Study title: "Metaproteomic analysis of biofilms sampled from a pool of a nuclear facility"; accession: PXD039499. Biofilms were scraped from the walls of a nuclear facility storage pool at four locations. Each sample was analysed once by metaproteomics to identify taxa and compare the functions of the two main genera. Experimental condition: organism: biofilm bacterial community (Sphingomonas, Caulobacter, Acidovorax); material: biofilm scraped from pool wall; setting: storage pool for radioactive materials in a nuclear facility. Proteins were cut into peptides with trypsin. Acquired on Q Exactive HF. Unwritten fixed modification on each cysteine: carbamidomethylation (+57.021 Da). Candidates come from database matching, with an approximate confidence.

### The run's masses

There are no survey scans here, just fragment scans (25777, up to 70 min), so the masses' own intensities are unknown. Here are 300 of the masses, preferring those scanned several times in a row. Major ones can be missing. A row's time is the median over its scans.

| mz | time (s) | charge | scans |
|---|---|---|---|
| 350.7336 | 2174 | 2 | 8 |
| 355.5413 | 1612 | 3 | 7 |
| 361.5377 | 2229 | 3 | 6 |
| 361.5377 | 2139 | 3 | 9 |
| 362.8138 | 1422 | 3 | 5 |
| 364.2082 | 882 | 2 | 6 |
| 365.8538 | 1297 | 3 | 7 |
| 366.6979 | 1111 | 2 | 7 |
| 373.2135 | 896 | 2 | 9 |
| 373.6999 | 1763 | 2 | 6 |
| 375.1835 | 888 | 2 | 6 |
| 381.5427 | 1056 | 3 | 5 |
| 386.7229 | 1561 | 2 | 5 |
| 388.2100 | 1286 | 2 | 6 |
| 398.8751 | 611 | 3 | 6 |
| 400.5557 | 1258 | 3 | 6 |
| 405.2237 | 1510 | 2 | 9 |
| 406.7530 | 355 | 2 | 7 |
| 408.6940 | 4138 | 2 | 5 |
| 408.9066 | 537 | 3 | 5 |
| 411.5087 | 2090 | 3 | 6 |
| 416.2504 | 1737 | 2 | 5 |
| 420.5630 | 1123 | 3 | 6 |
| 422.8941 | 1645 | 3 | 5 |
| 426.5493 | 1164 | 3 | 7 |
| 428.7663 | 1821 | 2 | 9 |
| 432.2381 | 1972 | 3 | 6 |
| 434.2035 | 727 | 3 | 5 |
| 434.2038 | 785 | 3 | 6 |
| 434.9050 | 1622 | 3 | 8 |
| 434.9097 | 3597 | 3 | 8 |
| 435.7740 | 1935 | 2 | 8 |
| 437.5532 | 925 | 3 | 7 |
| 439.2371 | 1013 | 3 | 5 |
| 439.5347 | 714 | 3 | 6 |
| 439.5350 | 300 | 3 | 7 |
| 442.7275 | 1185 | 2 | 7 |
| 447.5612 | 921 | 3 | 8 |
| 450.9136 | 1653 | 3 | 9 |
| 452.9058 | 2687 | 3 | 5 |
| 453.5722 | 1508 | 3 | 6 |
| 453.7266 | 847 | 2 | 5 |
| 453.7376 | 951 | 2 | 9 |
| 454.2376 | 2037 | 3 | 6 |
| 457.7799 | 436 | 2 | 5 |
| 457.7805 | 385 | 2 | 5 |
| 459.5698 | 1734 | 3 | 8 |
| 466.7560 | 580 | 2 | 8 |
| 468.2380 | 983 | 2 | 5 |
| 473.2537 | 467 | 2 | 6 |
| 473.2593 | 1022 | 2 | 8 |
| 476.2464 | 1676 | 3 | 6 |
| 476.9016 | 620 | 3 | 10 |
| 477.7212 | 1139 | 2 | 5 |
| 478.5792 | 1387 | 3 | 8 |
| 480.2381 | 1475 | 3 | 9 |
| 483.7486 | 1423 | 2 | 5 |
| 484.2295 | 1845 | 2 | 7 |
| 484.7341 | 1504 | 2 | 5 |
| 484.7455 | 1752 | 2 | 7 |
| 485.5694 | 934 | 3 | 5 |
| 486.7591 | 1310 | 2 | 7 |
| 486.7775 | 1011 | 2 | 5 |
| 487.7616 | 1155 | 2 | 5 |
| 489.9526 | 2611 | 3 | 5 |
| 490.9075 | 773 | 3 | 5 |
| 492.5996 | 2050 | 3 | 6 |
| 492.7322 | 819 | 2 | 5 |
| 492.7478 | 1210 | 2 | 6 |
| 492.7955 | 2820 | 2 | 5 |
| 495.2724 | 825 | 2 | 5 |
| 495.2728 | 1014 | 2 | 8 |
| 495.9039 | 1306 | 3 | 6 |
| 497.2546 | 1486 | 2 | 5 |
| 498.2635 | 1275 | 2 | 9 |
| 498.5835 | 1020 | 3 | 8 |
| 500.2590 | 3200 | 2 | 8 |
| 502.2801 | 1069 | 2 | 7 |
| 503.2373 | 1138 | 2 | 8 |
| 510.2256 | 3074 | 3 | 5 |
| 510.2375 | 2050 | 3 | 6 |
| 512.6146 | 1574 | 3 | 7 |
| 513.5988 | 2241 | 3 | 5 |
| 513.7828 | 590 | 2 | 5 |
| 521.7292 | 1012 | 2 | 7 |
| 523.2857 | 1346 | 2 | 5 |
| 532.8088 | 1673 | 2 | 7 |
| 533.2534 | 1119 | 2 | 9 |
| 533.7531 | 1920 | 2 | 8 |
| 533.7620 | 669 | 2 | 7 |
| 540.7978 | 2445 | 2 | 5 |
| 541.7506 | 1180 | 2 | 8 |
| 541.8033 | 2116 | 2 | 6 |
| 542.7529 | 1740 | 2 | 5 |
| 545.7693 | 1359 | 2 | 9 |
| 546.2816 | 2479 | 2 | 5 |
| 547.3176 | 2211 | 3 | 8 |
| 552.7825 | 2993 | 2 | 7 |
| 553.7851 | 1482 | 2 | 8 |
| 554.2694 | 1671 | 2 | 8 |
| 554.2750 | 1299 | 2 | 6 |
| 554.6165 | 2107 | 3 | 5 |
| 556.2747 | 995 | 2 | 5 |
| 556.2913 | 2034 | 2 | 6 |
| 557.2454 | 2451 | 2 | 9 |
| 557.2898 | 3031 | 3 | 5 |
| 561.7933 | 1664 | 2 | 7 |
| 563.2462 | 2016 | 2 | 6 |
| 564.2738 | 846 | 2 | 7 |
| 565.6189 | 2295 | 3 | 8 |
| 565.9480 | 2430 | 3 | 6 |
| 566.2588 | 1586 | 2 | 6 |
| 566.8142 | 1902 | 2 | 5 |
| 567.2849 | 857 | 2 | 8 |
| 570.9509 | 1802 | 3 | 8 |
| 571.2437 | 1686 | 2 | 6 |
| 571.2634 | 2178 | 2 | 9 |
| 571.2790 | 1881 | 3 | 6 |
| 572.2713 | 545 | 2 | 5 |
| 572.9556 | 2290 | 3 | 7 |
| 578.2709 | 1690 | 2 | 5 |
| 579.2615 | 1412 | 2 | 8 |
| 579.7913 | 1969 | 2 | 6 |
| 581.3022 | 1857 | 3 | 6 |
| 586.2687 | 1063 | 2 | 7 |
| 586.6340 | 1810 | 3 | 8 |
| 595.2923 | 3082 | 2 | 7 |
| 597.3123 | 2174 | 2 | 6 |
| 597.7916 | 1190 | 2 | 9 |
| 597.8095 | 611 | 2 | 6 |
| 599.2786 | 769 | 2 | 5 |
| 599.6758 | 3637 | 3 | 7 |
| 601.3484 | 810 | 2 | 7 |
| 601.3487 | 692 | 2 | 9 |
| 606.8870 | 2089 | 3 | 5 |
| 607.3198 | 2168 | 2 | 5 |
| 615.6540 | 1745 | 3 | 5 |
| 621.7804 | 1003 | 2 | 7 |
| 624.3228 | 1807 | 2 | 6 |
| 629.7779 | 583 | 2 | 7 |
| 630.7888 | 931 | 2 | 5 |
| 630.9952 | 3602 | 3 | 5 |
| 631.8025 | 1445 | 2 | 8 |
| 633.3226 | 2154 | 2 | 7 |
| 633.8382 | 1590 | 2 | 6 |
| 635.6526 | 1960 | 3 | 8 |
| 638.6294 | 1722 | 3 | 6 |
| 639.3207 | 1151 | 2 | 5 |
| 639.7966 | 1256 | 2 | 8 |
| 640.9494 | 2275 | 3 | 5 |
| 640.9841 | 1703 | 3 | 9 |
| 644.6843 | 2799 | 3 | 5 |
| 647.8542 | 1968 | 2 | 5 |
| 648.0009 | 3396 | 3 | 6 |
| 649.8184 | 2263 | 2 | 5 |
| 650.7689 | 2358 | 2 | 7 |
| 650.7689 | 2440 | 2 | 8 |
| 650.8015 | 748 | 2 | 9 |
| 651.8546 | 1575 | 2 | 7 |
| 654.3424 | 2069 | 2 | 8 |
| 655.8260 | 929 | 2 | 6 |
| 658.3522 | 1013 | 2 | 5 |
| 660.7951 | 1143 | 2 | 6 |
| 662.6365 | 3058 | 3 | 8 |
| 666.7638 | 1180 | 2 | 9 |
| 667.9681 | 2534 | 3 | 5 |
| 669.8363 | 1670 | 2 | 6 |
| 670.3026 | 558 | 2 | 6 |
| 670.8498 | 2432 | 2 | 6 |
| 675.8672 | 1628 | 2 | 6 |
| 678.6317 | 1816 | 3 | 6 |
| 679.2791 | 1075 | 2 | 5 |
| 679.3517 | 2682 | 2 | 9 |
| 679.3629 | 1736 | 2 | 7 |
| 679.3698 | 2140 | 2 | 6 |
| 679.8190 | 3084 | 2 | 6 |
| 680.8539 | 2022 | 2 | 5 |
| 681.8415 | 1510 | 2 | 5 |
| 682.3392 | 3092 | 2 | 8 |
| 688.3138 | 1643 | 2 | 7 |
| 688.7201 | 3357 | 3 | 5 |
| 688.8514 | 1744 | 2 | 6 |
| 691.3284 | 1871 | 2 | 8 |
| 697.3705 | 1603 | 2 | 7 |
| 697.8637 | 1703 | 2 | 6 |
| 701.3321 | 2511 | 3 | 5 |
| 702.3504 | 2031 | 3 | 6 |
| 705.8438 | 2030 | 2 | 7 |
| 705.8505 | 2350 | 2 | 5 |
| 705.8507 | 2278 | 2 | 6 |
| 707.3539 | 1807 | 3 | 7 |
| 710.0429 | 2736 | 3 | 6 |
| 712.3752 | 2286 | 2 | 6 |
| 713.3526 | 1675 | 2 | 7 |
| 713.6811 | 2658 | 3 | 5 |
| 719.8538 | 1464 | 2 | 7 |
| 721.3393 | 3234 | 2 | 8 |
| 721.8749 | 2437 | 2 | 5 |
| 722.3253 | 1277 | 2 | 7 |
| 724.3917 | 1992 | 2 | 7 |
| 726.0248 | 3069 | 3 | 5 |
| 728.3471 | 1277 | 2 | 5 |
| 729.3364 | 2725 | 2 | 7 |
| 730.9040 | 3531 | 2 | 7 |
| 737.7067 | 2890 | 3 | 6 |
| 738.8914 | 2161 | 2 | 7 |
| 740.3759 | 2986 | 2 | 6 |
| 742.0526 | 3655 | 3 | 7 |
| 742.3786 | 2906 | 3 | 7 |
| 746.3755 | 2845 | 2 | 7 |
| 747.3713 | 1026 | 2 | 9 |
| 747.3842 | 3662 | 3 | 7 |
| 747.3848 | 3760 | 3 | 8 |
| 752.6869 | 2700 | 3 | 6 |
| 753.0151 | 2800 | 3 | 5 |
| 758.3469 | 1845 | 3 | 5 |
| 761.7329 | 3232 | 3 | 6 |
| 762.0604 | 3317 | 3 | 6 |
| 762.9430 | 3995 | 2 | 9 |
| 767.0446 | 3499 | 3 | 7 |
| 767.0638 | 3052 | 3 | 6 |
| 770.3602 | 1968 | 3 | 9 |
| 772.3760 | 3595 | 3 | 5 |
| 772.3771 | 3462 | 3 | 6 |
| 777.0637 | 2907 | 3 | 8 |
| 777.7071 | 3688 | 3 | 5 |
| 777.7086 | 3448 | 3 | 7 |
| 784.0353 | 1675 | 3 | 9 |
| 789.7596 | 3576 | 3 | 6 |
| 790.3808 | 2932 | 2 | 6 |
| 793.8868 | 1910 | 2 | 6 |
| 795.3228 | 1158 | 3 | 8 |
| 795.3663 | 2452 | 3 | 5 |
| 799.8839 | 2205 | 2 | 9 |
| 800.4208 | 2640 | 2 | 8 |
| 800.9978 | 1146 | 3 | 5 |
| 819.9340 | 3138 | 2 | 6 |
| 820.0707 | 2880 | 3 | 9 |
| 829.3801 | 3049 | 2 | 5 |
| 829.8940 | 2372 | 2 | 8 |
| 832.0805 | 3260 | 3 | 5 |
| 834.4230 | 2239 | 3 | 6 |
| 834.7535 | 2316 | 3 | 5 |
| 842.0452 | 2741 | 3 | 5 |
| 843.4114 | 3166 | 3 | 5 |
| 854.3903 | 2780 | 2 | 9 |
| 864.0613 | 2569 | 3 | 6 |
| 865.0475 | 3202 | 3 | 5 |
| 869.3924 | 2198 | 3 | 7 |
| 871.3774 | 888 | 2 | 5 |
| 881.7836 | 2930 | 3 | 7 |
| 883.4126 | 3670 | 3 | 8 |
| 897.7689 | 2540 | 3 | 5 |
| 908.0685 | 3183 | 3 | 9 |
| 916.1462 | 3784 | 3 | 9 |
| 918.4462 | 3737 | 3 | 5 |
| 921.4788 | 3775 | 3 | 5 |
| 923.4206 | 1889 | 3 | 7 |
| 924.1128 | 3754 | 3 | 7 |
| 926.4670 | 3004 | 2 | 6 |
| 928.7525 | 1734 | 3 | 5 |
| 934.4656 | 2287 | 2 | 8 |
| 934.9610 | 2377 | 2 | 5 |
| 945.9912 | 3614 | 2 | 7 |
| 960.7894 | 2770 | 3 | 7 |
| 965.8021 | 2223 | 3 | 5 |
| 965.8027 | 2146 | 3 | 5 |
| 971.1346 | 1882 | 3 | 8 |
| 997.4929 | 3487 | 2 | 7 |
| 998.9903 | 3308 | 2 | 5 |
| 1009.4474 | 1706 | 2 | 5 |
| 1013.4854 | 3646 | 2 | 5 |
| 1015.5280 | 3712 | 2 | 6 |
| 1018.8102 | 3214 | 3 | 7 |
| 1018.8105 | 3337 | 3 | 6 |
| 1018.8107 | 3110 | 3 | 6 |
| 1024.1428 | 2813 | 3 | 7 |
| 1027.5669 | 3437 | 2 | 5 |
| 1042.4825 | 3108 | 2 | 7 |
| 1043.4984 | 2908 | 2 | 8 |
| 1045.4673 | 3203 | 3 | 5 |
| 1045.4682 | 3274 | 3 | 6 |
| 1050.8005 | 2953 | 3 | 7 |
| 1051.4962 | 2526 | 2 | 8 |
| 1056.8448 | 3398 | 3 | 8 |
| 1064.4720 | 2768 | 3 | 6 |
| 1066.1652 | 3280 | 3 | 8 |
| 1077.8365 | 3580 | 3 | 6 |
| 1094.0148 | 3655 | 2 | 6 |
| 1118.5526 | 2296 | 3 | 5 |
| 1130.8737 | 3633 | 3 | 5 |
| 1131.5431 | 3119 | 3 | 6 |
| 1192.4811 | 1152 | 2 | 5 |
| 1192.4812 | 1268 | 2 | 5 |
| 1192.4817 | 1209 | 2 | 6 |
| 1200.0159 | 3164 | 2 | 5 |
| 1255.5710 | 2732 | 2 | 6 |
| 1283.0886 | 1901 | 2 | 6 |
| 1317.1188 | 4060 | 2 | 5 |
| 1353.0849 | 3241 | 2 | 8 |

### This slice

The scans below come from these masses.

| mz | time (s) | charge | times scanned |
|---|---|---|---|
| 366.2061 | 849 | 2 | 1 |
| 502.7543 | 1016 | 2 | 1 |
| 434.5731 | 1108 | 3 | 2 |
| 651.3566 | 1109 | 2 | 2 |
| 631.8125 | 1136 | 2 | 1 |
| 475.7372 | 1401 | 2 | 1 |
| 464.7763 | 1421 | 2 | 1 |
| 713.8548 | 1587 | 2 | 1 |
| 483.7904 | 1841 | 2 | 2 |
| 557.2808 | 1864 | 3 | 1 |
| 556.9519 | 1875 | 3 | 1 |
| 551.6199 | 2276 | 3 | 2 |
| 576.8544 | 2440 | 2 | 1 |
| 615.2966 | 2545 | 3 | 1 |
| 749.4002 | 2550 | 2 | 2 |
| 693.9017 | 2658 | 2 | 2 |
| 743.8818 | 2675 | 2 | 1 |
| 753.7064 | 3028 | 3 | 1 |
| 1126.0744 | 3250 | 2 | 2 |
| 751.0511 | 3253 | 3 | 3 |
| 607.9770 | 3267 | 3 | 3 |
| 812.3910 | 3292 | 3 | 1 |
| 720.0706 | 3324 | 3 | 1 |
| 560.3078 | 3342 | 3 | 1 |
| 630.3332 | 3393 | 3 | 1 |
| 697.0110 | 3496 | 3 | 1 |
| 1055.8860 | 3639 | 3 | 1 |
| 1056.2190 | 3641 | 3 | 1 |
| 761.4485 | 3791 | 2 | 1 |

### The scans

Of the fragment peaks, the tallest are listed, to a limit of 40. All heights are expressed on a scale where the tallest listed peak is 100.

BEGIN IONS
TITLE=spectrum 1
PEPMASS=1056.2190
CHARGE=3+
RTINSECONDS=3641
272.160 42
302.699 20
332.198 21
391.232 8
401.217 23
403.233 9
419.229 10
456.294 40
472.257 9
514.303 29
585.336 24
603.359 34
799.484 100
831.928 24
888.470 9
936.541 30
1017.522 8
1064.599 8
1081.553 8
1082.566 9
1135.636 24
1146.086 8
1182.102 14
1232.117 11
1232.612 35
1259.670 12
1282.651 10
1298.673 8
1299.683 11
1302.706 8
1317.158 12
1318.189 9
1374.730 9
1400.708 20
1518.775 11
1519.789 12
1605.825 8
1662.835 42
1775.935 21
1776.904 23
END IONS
First choice: SIAFLAVTAEESGLLGSGYYAQHPVFPLAR as its M+2 isotope
Certainty: firm
Peak assignments: 456.294 = y4 | 799.484 = y7 | 936.541 = y8 | 1064.599 = y9 | 1135.636 = y10 | 1518.775 = y13 | 1605.825 = y14 | 1662.835 = y15 | 831.928 = y15++ | 1775.935 = y16 | 888.470 = y16++ | 1081.553 = y20++ | 1146.086 = y21++ | 1317.158 = y25++ | 272.160 = b3 | 419.229 = b4 | 603.359 = b6 | 1232.117 = b24++ | 401.217 = b4-H2O | 514.303 = b5-H2O | 585.336 = b6-H2O | 391.232 = a4 | 332.198 = internal-IAF | 403.233 = internal-AFLA | 1232.612 = b24++ iso1 | 1519.789 = y13 iso1

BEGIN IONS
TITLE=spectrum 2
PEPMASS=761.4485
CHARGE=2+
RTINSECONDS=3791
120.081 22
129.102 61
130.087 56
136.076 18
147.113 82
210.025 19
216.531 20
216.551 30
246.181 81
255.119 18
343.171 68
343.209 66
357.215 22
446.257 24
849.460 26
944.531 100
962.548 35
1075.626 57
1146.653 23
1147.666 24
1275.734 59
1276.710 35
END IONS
First choice: unknown

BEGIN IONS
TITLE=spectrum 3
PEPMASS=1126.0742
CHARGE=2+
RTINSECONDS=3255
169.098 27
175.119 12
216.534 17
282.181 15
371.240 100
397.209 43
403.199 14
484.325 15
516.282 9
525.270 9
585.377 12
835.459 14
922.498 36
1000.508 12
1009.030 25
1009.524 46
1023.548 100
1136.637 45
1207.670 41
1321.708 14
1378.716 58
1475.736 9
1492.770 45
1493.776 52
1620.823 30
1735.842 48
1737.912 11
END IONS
First choice: FSPALDQNGNAITSSYTLPVR
Certainty: firm
Peak assignments: 175.119 = y1 | 371.240 = y3 | 484.325 = y4 | 585.377 = y5 | 835.459 = y7 | 922.498 = y8 | 1023.548 = y9 | 1136.637 = y10 | 1207.670 = y11 | 1321.708 = y12 | 1378.716 = y13 | 1492.770 = y14 | 1620.823 = y15 | 1735.842 = y16 | 1009.030 = y19++ | 403.199 = b4 | 516.282 = b5 | 1475.736 = y14-NH3 | 1000.508 = y19-NH3++ | 169.098 = internal-PA | 282.181 = internal-PAL | 397.209 = internal-PALD | 525.270 = internal-PALDQ | 1009.524 = y19++ iso1 | 1493.776 = y14 iso1

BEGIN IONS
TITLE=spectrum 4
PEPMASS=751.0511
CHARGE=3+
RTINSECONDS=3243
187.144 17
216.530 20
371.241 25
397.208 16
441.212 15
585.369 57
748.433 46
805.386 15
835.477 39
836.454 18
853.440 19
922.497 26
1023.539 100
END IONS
Same neutral mass as scan 3, in a different charge state and at about the same time. Shared peaks include that scan's y3, y5, y7, y8 and y9.
First choice: FSPALDQNGNAITSSYTLPVR
Certainty: good
Peak assignments: 371.241 = y3 | 585.369 = y5 | 748.433 = y6 | 835.477 = y7 | 922.497 = y8 | 1023.539 = y9 | 397.208 = internal-PALD

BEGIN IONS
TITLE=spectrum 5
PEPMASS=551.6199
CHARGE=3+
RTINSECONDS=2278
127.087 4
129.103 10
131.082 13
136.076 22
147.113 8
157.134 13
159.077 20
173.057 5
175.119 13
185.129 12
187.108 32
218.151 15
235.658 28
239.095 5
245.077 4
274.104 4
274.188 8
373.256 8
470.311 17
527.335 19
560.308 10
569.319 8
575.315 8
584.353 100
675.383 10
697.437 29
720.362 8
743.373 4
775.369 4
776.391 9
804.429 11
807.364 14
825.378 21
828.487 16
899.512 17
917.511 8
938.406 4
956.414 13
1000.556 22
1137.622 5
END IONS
First choice: TGDEIHTAMLGGPVVR
Certainty: firm
Peak assignments: 175.119 = y1 | 274.188 = y2 | 373.256 = y3 | 470.311 = y4 | 235.658 = y4++ | 527.335 = y5 | 584.353 = y6 | 697.437 = y7 | 828.487 = y8 | 899.512 = y9 | 1000.556 = y10 | 1137.622 = y11 | 569.319 = y11++ | 776.391 = y15++ | 159.077 = b2 | 274.104 = b3 | 825.378 = b8 | 956.414 = b9 | 560.308 = y11-H2O++ | 807.364 = b8-H2O | 938.406 = b9-H2O | 131.082 = a2 | 173.057 = internal-GD | 245.077 = internal-DE

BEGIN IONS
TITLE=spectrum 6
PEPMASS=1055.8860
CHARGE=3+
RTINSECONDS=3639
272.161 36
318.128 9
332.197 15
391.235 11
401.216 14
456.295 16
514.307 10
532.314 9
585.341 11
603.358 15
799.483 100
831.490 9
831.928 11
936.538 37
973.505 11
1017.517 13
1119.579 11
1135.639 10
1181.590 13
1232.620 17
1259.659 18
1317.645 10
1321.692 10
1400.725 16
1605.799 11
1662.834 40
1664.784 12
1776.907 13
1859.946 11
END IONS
First choice: SIAFLAVTAEESGLLGSGYYAQHPVFPLAR as its M+1 isotope
Certainty: good
Peak assignments: 456.295 = y4 | 799.483 = y7 | 936.538 = y8 | 1135.639 = y10 | 1605.799 = y14 | 1662.834 = y15 | 831.928 = y15++ | 973.505 = y18++ | 1181.590 = y22++ | 272.161 = b3 | 532.314 = b5 | 603.358 = b6 | 401.216 = b4-H2O | 514.307 = b5-H2O | 585.341 = b6-H2O | 332.197 = internal-IAF

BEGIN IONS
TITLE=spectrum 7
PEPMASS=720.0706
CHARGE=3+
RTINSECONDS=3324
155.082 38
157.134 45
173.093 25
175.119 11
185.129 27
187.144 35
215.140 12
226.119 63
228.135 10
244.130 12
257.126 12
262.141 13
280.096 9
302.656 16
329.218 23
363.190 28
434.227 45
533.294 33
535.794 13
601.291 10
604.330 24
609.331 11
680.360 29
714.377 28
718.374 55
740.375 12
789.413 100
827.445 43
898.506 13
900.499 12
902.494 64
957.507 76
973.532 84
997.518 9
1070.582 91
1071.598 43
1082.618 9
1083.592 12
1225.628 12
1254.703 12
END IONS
First choice: ATAISANKAELIAIANAVASEK as its M+2 isotope
Certainty: firm
Peak assignments: 363.190 = y3 | 434.227 = y4 | 533.294 = y5 | 604.330 = y6 | 718.374 = y7 | 789.413 = y8 | 902.494 = y9 | 973.532 = y10 | 900.499 = y18++ | 173.093 = b2 | 244.130 = b3 | 957.507 = b10 | 1070.582 = b11 | 535.794 = b11++ | 1254.703 = b13 | 155.082 = b2-H2O | 226.119 = b3-H2O | 157.134 = internal-AI-CO | 185.129 = internal-AI | 257.126 = internal-ANA

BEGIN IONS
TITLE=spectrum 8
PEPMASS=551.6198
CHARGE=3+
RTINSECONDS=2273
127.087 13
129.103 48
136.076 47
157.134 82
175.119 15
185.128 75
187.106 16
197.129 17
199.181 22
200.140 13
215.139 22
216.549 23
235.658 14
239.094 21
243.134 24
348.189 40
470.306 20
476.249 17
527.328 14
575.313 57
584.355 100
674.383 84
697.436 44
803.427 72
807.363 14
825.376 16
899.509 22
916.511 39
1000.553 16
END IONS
The same precursor as scan 5 and at about the same time. Recurring here: that scan's y1, y4, y4++, y5, y6, y7, y9 and y10.
First choice: TGDEIHTAMLGGPVVR
Certainty: firm
Peak assignments: 175.119 = y1 | 470.306 = y4 | 235.658 = y4++ | 527.328 = y5 | 584.355 = y6 | 697.436 = y7 | 899.509 = y9 | 1000.553 = y10 | 825.376 = b8 | 807.363 = b8-H2O

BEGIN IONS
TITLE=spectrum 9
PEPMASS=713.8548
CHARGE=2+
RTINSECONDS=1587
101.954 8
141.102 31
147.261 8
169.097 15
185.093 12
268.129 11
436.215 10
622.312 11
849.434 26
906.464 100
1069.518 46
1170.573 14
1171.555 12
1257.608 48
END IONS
First choice: APSTYGGGLSVSSSR as its M+1 isotope
Certainty: good
Peak assignments: 436.215 = y4 | 622.312 = y6 | 849.434 = y9 | 906.464 = y10 | 1069.518 = y11 | 1170.573 = y12 | 1257.608 = y13 | 169.097 = b2 | 141.102 = a2 | 185.093 = internal-PS

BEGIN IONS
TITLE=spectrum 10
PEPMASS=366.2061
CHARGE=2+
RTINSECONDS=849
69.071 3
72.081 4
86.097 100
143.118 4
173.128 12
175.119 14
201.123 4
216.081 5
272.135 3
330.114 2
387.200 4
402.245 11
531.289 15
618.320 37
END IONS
First choice: LSEIGGR
Certainty: good
Peak assignments: 175.119 = y1 | 402.245 = y4 | 531.289 = y5 | 618.320 = y6 | 201.123 = b2 | 272.135 = y3-NH3 | 173.128 = a2 | 86.097 = immonium L/I

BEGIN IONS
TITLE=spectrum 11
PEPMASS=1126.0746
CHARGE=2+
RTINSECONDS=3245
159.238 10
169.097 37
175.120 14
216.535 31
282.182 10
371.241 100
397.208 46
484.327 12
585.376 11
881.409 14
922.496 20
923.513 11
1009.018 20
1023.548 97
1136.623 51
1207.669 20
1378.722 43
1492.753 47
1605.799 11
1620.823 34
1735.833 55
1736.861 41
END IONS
Same precursor as scan 3 and at about the same time. Shared peaks include scan 3's y9, y10, y11, y13, y14, y15, y16 and y19++.
First choice: FSPALDQNGNAITSSYTLPVR
Certainty: firm
Peak assignments: 175.120 = y1 | 371.241 = y3 | 484.327 = y4 | 585.376 = y5 | 922.496 = y8 | 1023.548 = y9 | 1136.623 = y10 | 1207.669 = y11 | 1378.722 = y13 | 1492.753 = y14 | 1620.823 = y15 | 1735.833 = y16 | 1009.018 = y19++ | 169.097 = internal-PA | 282.182 = internal-PAL | 397.208 = internal-PALD

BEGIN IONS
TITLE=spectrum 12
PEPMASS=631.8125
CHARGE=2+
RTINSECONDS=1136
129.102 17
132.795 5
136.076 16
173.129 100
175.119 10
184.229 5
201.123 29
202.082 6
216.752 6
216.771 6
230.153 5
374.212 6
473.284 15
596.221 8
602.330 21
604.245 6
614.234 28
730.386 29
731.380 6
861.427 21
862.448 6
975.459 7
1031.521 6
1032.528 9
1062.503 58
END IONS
First choice: TVSNMQEVQAR
Certainty: firm
Peak assignments: 175.119 = y1 | 374.212 = y3 | 473.284 = y4 | 602.330 = y5 | 730.386 = y6 | 861.427 = y7 | 1062.503 = y9 | 201.123 = b2 | 173.129 = a2 | 202.082 = internal-SN

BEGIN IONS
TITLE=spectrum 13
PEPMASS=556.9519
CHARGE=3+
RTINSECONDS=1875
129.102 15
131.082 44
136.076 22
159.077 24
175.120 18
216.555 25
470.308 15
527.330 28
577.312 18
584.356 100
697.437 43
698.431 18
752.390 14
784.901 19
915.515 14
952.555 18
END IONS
Relative to scan 5, the neutral mass is about 16.00 Da heavier. Shared peaks include that scan's b2, y1, y4, y5, y6 and y7. Moved by the same mass, divided by the ion's charge: that scan's y9 to 915.515, y11++ to 577.312.
First choice: TGDEIHTAM[Oxidation]LGGPVVR
Certainty: firm
Peak assignments: 175.120 = y1 | 470.308 = y4 | 527.330 = y5 | 584.356 = y6 | 697.437 = y7 | 915.515 = y9 | 577.312 = y11++ | 159.077 = b2 | 952.555 = y10-CH4SO | 131.082 = a2

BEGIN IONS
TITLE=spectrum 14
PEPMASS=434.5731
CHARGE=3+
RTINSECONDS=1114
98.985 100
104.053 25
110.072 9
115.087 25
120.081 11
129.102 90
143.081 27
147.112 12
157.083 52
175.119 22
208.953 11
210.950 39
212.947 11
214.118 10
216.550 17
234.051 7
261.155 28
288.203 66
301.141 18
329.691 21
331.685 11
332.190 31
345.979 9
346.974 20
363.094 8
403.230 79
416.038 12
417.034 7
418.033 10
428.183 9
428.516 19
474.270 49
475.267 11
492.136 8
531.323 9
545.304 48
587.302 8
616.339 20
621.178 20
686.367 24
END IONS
First choice: ITKEDVAAAAANK
Certainty: firm
Peak assignments: 147.112 = y1 | 261.155 = y2 | 332.190 = y3 | 403.230 = y4 | 474.270 = y5 | 545.304 = y6 | 616.339 = y7 | 587.302 = b5 | 686.367 = b6 | 129.102 = y1-H2O | 214.118 = internal-AAA

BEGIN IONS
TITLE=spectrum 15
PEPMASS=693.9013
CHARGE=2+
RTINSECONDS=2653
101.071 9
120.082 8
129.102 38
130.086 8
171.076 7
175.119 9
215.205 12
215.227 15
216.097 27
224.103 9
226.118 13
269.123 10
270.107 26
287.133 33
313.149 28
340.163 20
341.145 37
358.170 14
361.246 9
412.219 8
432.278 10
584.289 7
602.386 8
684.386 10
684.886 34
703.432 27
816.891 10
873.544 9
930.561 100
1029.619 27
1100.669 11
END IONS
First choice: QSAAVGGITGIALTK
Certainty: firm
Peak assignments: 361.246 = y3 | 432.278 = y4 | 602.386 = y6 | 703.432 = y7 | 873.544 = y9 | 930.561 = y10 | 1029.619 = y11 | 1100.669 = y12 | 216.097 = b2 | 287.133 = b3 | 358.170 = b4 | 129.102 = y1-H2O | 130.086 = y1-NH3 | 269.123 = b3-H2O | 270.107 = b3-NH3 | 340.163 = b4-H2O | 341.145 = b4-NH3 | 101.071 = a1 | 684.886 = prec-H2O++

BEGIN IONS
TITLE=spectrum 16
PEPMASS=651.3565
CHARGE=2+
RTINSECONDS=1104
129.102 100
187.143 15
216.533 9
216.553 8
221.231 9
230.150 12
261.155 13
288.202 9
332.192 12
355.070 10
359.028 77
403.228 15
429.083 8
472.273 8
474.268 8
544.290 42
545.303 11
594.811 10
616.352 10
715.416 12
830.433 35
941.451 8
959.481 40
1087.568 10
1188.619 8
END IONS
The same neutral mass as scan 14, in a different charge state and at about the same time. Shared peaks include that scan's y2, y3, y4, y5 and y6.
First choice: ITKEDVAAAAANK
Certainty: firm
Peak assignments: 261.155 = y2 | 332.192 = y3 | 403.228 = y4 | 474.268 = y5 | 545.303 = y6 | 715.416 = y8 | 830.433 = y9 | 959.481 = y10 | 1087.568 = y11 | 544.290 = y11++ | 1188.619 = y12 | 594.811 = y12++ | 472.273 = b4 | 129.102 = y1-H2O | 187.143 = a2 | 230.150 = internal-TK

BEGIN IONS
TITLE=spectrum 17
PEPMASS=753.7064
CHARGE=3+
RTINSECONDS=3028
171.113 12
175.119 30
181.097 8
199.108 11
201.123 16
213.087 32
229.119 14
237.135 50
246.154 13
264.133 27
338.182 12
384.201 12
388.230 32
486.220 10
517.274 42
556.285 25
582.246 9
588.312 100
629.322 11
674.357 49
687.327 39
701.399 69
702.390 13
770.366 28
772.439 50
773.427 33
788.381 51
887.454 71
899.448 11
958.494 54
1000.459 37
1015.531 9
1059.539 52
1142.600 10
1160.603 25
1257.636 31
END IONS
First choice: VHFTAMTPDPTTADALAEAAAR as its M+2 isotope
Certainty: firm
Peak assignments: 175.119 = y1 | 246.154 = y2 | 388.230 = y4 | 517.274 = y5 | 588.312 = y6 | 701.399 = y7 | 772.439 = y8 | 887.454 = y9 | 958.494 = y10 | 1059.539 = y11 | 1160.603 = y12 | 1257.636 = y13 | 629.322 = y13++ | 237.135 = b2 | 384.201 = b3 | 556.285 = b5 | 687.327 = b6 | 788.381 = b7 | 1000.459 = b9 | 1142.600 = y12-H2O | 770.366 = b7-H2O | 171.113 = internal-TP-CO | 181.097 = internal-TP-H2O | 199.108 = internal-TP | 213.087 = internal-PD | 486.220 = internal-PTTAD

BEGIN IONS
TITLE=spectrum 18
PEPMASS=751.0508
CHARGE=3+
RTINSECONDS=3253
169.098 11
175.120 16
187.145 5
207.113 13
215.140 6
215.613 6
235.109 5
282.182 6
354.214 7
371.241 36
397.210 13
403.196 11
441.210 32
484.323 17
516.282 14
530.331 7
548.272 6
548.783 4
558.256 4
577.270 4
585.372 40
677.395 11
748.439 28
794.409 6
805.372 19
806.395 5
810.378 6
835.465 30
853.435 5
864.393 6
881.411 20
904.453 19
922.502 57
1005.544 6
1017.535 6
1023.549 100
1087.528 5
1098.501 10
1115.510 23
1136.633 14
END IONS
Same precursor as scan 4 and at about the same time. The peaks in common include scan 4's y3, y5, y6, y7, y8 and y9.
First choice: FSPALDQNGNAITSSYTLPVR
Certainty: firm
Peak assignments: 175.120 = y1 | 371.241 = y3 | 484.323 = y4 | 585.372 = y5 | 748.439 = y6 | 835.465 = y7 | 922.502 = y8 | 1023.549 = y9 | 1136.633 = y10 | 235.109 = b2 | 403.196 = b4 | 516.282 = b5 | 1115.510 = b11 | 354.214 = y3-NH3 | 1005.544 = y9-H2O | 1098.501 = b11-NH3 | 207.113 = a2 | 169.098 = internal-PA | 187.145 = internal-IT-CO | 215.140 = internal-IT | 282.182 = internal-PAL | 397.210 = internal-PALD

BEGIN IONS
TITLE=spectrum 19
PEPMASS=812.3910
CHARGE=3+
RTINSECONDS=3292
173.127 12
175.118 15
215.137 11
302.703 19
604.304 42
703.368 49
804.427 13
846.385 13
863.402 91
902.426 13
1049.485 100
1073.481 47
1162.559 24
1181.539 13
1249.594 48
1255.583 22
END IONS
First choice: VREDSTVDNGLSLWCVSDNLR
Certainty: good
Peak assignments: 175.118 = y1 | 604.304 = y5 | 703.368 = y6 | 863.402 = y7 | 1049.485 = y8 | 1162.559 = y9 | 1249.594 = y10 | 902.426 = b8 | 1073.481 = b10 | 846.385 = y7-NH3 | 1255.583 = b12-H2O

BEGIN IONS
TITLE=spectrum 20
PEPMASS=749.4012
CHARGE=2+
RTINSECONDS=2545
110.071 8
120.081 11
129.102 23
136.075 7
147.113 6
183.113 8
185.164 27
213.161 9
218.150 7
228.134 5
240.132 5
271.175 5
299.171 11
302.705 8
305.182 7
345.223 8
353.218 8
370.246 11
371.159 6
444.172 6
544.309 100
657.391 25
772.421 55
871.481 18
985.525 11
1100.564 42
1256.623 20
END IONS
First choice: AGIGVDNVDIPAASAK
Certainty: firm
Peak assignments: 147.113 = y1 | 218.150 = y2 | 305.182 = y3 | 544.309 = y6 | 657.391 = y7 | 772.421 = y8 | 871.481 = y9 | 985.525 = y10 | 1100.564 = y11 | 299.171 = b4 | 129.102 = y1-H2O | 271.175 = a4 | 228.134 = internal-GIG | 240.132 = internal-PAA | 353.218 = internal-IPAA | 444.172 = internal-DNVD

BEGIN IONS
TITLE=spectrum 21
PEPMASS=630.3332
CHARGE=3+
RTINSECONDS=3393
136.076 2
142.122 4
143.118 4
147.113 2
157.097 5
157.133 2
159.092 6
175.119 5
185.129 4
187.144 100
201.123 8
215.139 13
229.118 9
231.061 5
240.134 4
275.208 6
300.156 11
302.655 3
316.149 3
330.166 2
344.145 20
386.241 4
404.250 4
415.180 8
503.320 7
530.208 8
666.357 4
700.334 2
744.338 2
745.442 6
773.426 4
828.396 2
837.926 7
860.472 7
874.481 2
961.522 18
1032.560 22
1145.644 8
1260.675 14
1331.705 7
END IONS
First choice: TLDDLADLATDELVEKK
Certainty: firm
Peak assignments: 147.113 = y1 | 275.208 = y2 | 404.250 = y3 | 503.320 = y4 | 745.442 = y6 | 860.472 = y7 | 961.522 = y8 | 1032.560 = y9 | 1145.644 = y10 | 1260.675 = y11 | 1331.705 = y12 | 666.357 = y12++ | 837.926 = y15++ | 215.139 = b2 | 330.166 = b3 | 744.338 = b7 | 386.241 = y3-H2O | 187.144 = a2 | 157.133 = internal-LA-CO | 185.129 = internal-LA | 201.123 = internal-LD-CO | 229.118 = internal-LD | 231.061 = internal-DD | 300.156 = internal-DLA | 344.145 = internal-LDD | 415.180 = internal-DDLA

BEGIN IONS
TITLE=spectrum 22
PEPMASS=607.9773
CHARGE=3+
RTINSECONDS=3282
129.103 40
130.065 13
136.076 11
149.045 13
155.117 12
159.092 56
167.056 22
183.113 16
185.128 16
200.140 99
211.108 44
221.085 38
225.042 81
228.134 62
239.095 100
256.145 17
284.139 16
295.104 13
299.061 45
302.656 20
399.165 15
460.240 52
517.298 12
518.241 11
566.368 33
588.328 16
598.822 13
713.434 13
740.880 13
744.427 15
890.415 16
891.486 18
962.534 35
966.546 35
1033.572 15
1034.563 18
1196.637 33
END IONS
First choice: NLDPWYAAFGVKPTDK
Certainty: firm
Peak assignments: 460.240 = y4 | 588.328 = y5 | 744.427 = y7 | 891.486 = y8 | 962.534 = y9 | 1033.572 = y10 | 517.298 = y10++ | 1196.637 = y11 | 598.822 = y11++ | 228.134 = b2 | 129.103 = y1-H2O | 211.108 = b2-NH3 | 200.140 = a2 | 256.145 = internal-PW-CO | 284.139 = internal-PW | 399.165 = internal-DPW | 518.241 = internal-PWYA | 136.076 = immonium Y | 159.092 = immonium W

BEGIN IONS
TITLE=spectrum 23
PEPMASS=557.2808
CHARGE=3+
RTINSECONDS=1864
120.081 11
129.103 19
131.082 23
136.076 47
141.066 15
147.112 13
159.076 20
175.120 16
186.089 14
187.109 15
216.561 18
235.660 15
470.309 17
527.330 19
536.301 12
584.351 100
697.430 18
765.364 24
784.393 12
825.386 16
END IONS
First choice: TGDEIHTAM[Oxidation]LGGPVVR as its M+1 isotope
Certainty: good
Peak assignments: 175.120 = y1 | 470.309 = y4 | 235.660 = y4++ | 527.330 = y5 | 584.351 = y6 | 697.430 = y7 | 784.393 = y15++ | 159.076 = b2 | 825.386 = b8 | 141.066 = b2-H2O | 131.082 = a2

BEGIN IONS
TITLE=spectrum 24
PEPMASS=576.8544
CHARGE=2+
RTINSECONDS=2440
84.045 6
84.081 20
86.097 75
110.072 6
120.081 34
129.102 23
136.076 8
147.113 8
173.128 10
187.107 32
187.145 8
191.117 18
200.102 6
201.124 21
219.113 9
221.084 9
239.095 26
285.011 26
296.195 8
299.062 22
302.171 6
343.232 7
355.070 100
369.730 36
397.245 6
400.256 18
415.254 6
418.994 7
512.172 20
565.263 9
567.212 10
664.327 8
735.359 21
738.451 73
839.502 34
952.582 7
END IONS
First choice: LSITPAAVGPVK
Certainty: firm
Peak assignments: 147.113 = y1 | 343.232 = y3 | 400.256 = y4 | 738.451 = y8 | 369.730 = y8++ | 839.502 = y9 | 952.582 = y10 | 201.124 = b2 | 415.254 = b4 | 129.102 = y1-H2O | 296.195 = b3-H2O | 397.245 = b4-H2O | 173.128 = a2 | 302.171 = internal-SIT | 84.081 = immonium K-NH3 | 86.097 = immonium L/I

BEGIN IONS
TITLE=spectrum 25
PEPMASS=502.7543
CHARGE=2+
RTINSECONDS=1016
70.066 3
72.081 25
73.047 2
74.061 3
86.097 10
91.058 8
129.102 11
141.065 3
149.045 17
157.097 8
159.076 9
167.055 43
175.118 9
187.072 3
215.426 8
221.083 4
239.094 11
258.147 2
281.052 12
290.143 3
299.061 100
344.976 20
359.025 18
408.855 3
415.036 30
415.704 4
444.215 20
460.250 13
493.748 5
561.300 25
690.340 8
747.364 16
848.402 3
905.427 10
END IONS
First choice: VGTGETGLDR
Certainty: firm
Peak assignments: 175.118 = y1 | 290.143 = y2 | 460.250 = y4 | 561.300 = y5 | 690.340 = y6 | 747.364 = y7 | 848.402 = y8 | 905.427 = y9 | 157.097 = b2 | 258.147 = b3 | 444.215 = b5 | 415.704 = y8-H2O++ | 129.102 = a2 | 493.748 = prec-H2O++ | 72.081 = immonium V | 74.061 = immonium T | 86.097 = immonium L/I

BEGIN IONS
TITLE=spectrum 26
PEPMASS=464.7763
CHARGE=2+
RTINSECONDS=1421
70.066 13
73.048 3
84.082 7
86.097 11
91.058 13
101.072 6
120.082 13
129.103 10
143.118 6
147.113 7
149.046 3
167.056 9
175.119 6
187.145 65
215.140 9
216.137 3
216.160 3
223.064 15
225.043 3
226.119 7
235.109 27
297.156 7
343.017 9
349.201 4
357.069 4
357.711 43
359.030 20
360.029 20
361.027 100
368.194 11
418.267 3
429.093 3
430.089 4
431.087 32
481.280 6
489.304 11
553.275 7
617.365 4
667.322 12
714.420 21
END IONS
First choice: TLPQAAISK
Certainty: firm
Peak assignments: 147.113 = y1 | 418.267 = y4 | 489.304 = y5 | 617.365 = y6 | 714.420 = y7 | 357.711 = y7++ | 215.140 = b2 | 129.103 = y1-H2O | 216.137 = y2-H2O | 349.201 = y7-NH3++ | 187.145 = a2 | 297.156 = internal-PQA | 368.194 = internal-PQAA | 481.280 = internal-PQAAI | 70.066 = immonium P | 84.082 = immonium K-NH3 | 86.097 = immonium L/I | 101.072 = immonium Q

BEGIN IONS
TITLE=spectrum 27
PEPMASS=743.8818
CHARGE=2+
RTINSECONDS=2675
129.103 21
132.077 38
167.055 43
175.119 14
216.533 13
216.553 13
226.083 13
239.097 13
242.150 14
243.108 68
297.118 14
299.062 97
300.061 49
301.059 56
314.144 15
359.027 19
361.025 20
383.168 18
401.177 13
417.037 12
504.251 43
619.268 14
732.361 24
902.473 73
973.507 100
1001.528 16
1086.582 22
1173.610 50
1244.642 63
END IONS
First choice: NQASIAGILDNTNR
Certainty: firm
Peak assignments: 175.119 = y1 | 504.251 = y4 | 619.268 = y5 | 732.361 = y6 | 902.473 = y8 | 973.507 = y9 | 1086.582 = y10 | 1173.610 = y11 | 1244.642 = y12 | 243.108 = b2 | 314.144 = b3 | 401.177 = b4 | 226.083 = b2-NH3 | 297.118 = b3-NH3 | 383.168 = b4-H2O | 242.150 = internal-IAG

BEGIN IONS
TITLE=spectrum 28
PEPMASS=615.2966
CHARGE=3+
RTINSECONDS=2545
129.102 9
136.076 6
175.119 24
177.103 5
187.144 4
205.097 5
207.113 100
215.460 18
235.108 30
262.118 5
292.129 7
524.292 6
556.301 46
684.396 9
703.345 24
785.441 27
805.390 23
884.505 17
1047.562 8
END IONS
First choice: SFGFGADDYVTKPFHR
Certainty: firm
Peak assignments: 175.119 = y1 | 556.301 = y4 | 684.396 = y5 | 785.441 = y6 | 884.505 = y7 | 1047.562 = y8 | 524.292 = y8++ | 703.345 = y12++ | 805.390 = y14++ | 235.108 = b2 | 292.129 = b3 | 207.113 = a2 | 177.103 = internal-FG-CO | 205.097 = internal-FG | 262.118 = internal-GFG | 136.076 = immonium Y

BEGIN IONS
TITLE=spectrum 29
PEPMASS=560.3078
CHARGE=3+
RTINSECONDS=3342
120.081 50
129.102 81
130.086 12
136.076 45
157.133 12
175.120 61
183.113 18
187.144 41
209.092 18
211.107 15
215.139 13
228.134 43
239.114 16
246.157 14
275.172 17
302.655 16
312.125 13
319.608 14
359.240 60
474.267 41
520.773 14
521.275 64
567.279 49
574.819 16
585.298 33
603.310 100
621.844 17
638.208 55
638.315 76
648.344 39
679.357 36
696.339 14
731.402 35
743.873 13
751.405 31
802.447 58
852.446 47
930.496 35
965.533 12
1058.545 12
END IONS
First choice: LNPTTSVLTLAYEGAK as its M+1 isotope
Certainty: good
Peak assignments: 275.172 = y3 | 567.279 = y5 | 638.315 = y6 | 751.405 = y7 | 852.446 = y8 | 965.533 = y9 | 228.134 = b2 | 129.102 = y1-H2O | 130.086 = y1-NH3 | 474.267 = y9-H2O++ | 211.107 = b2-NH3 | 136.076 = immonium Y

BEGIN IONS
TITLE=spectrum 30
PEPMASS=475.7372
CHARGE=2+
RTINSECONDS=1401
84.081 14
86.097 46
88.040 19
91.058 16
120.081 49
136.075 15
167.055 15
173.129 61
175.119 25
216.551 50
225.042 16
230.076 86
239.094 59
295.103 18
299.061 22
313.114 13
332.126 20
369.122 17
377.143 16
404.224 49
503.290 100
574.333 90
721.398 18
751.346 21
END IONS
First choice: DNFAVTQR
Certainty: firm
Peak assignments: 175.119 = y1 | 404.224 = y3 | 503.290 = y4 | 574.333 = y5 | 721.398 = y6 | 230.076 = b2 | 377.143 = b3 | 88.040 = a1 | 120.081 = immonium F

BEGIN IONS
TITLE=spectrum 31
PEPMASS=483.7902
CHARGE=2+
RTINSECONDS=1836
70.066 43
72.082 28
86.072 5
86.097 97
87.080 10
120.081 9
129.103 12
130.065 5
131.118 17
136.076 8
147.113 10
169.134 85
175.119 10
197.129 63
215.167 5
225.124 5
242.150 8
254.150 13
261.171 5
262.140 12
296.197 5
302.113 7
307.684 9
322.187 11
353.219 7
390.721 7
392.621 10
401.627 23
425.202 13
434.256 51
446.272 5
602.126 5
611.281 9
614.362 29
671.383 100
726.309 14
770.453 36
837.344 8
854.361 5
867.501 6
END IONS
First choice: VPVGPATLGR
Certainty: firm
Peak assignments: 175.119 = y1 | 446.272 = y4 | 614.362 = y6 | 307.684 = y6++ | 671.383 = y7 | 770.453 = y8 | 867.501 = y9 | 434.256 = y9++ | 197.129 = b2 | 296.197 = b3 | 353.219 = b4 | 169.134 = a2 | 254.150 = internal-PVG | 70.066 = immonium P | 72.082 = immonium V | 86.097 = immonium L/I

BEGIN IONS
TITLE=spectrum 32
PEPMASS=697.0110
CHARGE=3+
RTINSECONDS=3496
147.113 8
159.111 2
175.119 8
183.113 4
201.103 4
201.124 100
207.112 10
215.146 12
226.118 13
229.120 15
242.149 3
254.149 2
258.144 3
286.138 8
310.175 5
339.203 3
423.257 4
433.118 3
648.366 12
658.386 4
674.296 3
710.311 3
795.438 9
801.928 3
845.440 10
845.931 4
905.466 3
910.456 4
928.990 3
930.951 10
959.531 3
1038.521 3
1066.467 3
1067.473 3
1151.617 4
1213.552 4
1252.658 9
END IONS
First choice: DLGDLADHTIQDFPQLYK
Certainty: firm
Peak assignments: 147.113 = y1 | 310.175 = y2 | 423.257 = y3 | 648.366 = y5 | 795.438 = y6 | 910.456 = y7 | 1038.521 = y8 | 1151.617 = y9 | 1252.658 = y10 | 930.951 = y16++ | 229.120 = b2 | 286.138 = b3 | 201.124 = a2 | 258.144 = a3 | 226.118 = internal-PQ | 242.149 = internal-IQ | 339.203 = internal-PQL

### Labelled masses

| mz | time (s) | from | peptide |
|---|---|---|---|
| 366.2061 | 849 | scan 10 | LSEIGGR |
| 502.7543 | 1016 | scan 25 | VGTGETGLDR |
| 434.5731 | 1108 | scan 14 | ITKEDVAAAAANK |
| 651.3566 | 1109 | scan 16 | ITKEDVAAAAANK |
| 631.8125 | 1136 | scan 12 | TVSNMQEVQAR |
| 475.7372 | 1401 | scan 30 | DNFAVTQR |
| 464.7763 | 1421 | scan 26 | TLPQAAISK |
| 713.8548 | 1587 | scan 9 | APSTYGGGLSVSSSR as its M+1 isotope |
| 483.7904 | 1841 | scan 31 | VPVGPATLGR |
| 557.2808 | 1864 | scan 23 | TGDEIHTAM[Oxidation]LGGPVVR as its M+1 isotope |
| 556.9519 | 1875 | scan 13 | TGDEIHTAM[Oxidation]LGGPVVR |
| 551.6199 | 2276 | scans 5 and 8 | TGDEIHTAMLGGPVVR |
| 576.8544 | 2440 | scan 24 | LSITPAAVGPVK |
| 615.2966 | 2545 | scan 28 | SFGFGADDYVTKPFHR |
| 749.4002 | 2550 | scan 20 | AGIGVDNVDIPAASAK |
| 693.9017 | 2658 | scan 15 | QSAAVGGITGIALTK |
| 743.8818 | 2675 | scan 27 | NQASIAGILDNTNR |
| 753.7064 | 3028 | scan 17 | VHFTAMTPDPTTADALAEAAAR as its M+2 isotope |
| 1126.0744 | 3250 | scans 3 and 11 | FSPALDQNGNAITSSYTLPVR |
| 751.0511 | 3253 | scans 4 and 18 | FSPALDQNGNAITSSYTLPVR |
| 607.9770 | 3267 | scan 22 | NLDPWYAAFGVKPTDK |
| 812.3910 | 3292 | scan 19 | VREDSTVDNGLSLWCVSDNLR |
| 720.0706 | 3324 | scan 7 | ATAISANKAELIAIANAVASEK as its M+2 isotope |
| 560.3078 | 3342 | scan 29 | LNPTTSVLTLAYEGAK as its M+1 isotope |
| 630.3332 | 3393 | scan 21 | TLDDLADLATDELVEKK |
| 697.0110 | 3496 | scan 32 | DLGDLADHTIQDFPQLYK |
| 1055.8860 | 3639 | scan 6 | SIAFLAVTAEESGLLGSGYYAQHPVFPLAR as its M+1 isotope |
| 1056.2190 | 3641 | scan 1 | SIAFLAVTAEESGLLGSGYYAQHPVFPLAR as its M+2 isotope |
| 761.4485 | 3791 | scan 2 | not assigned |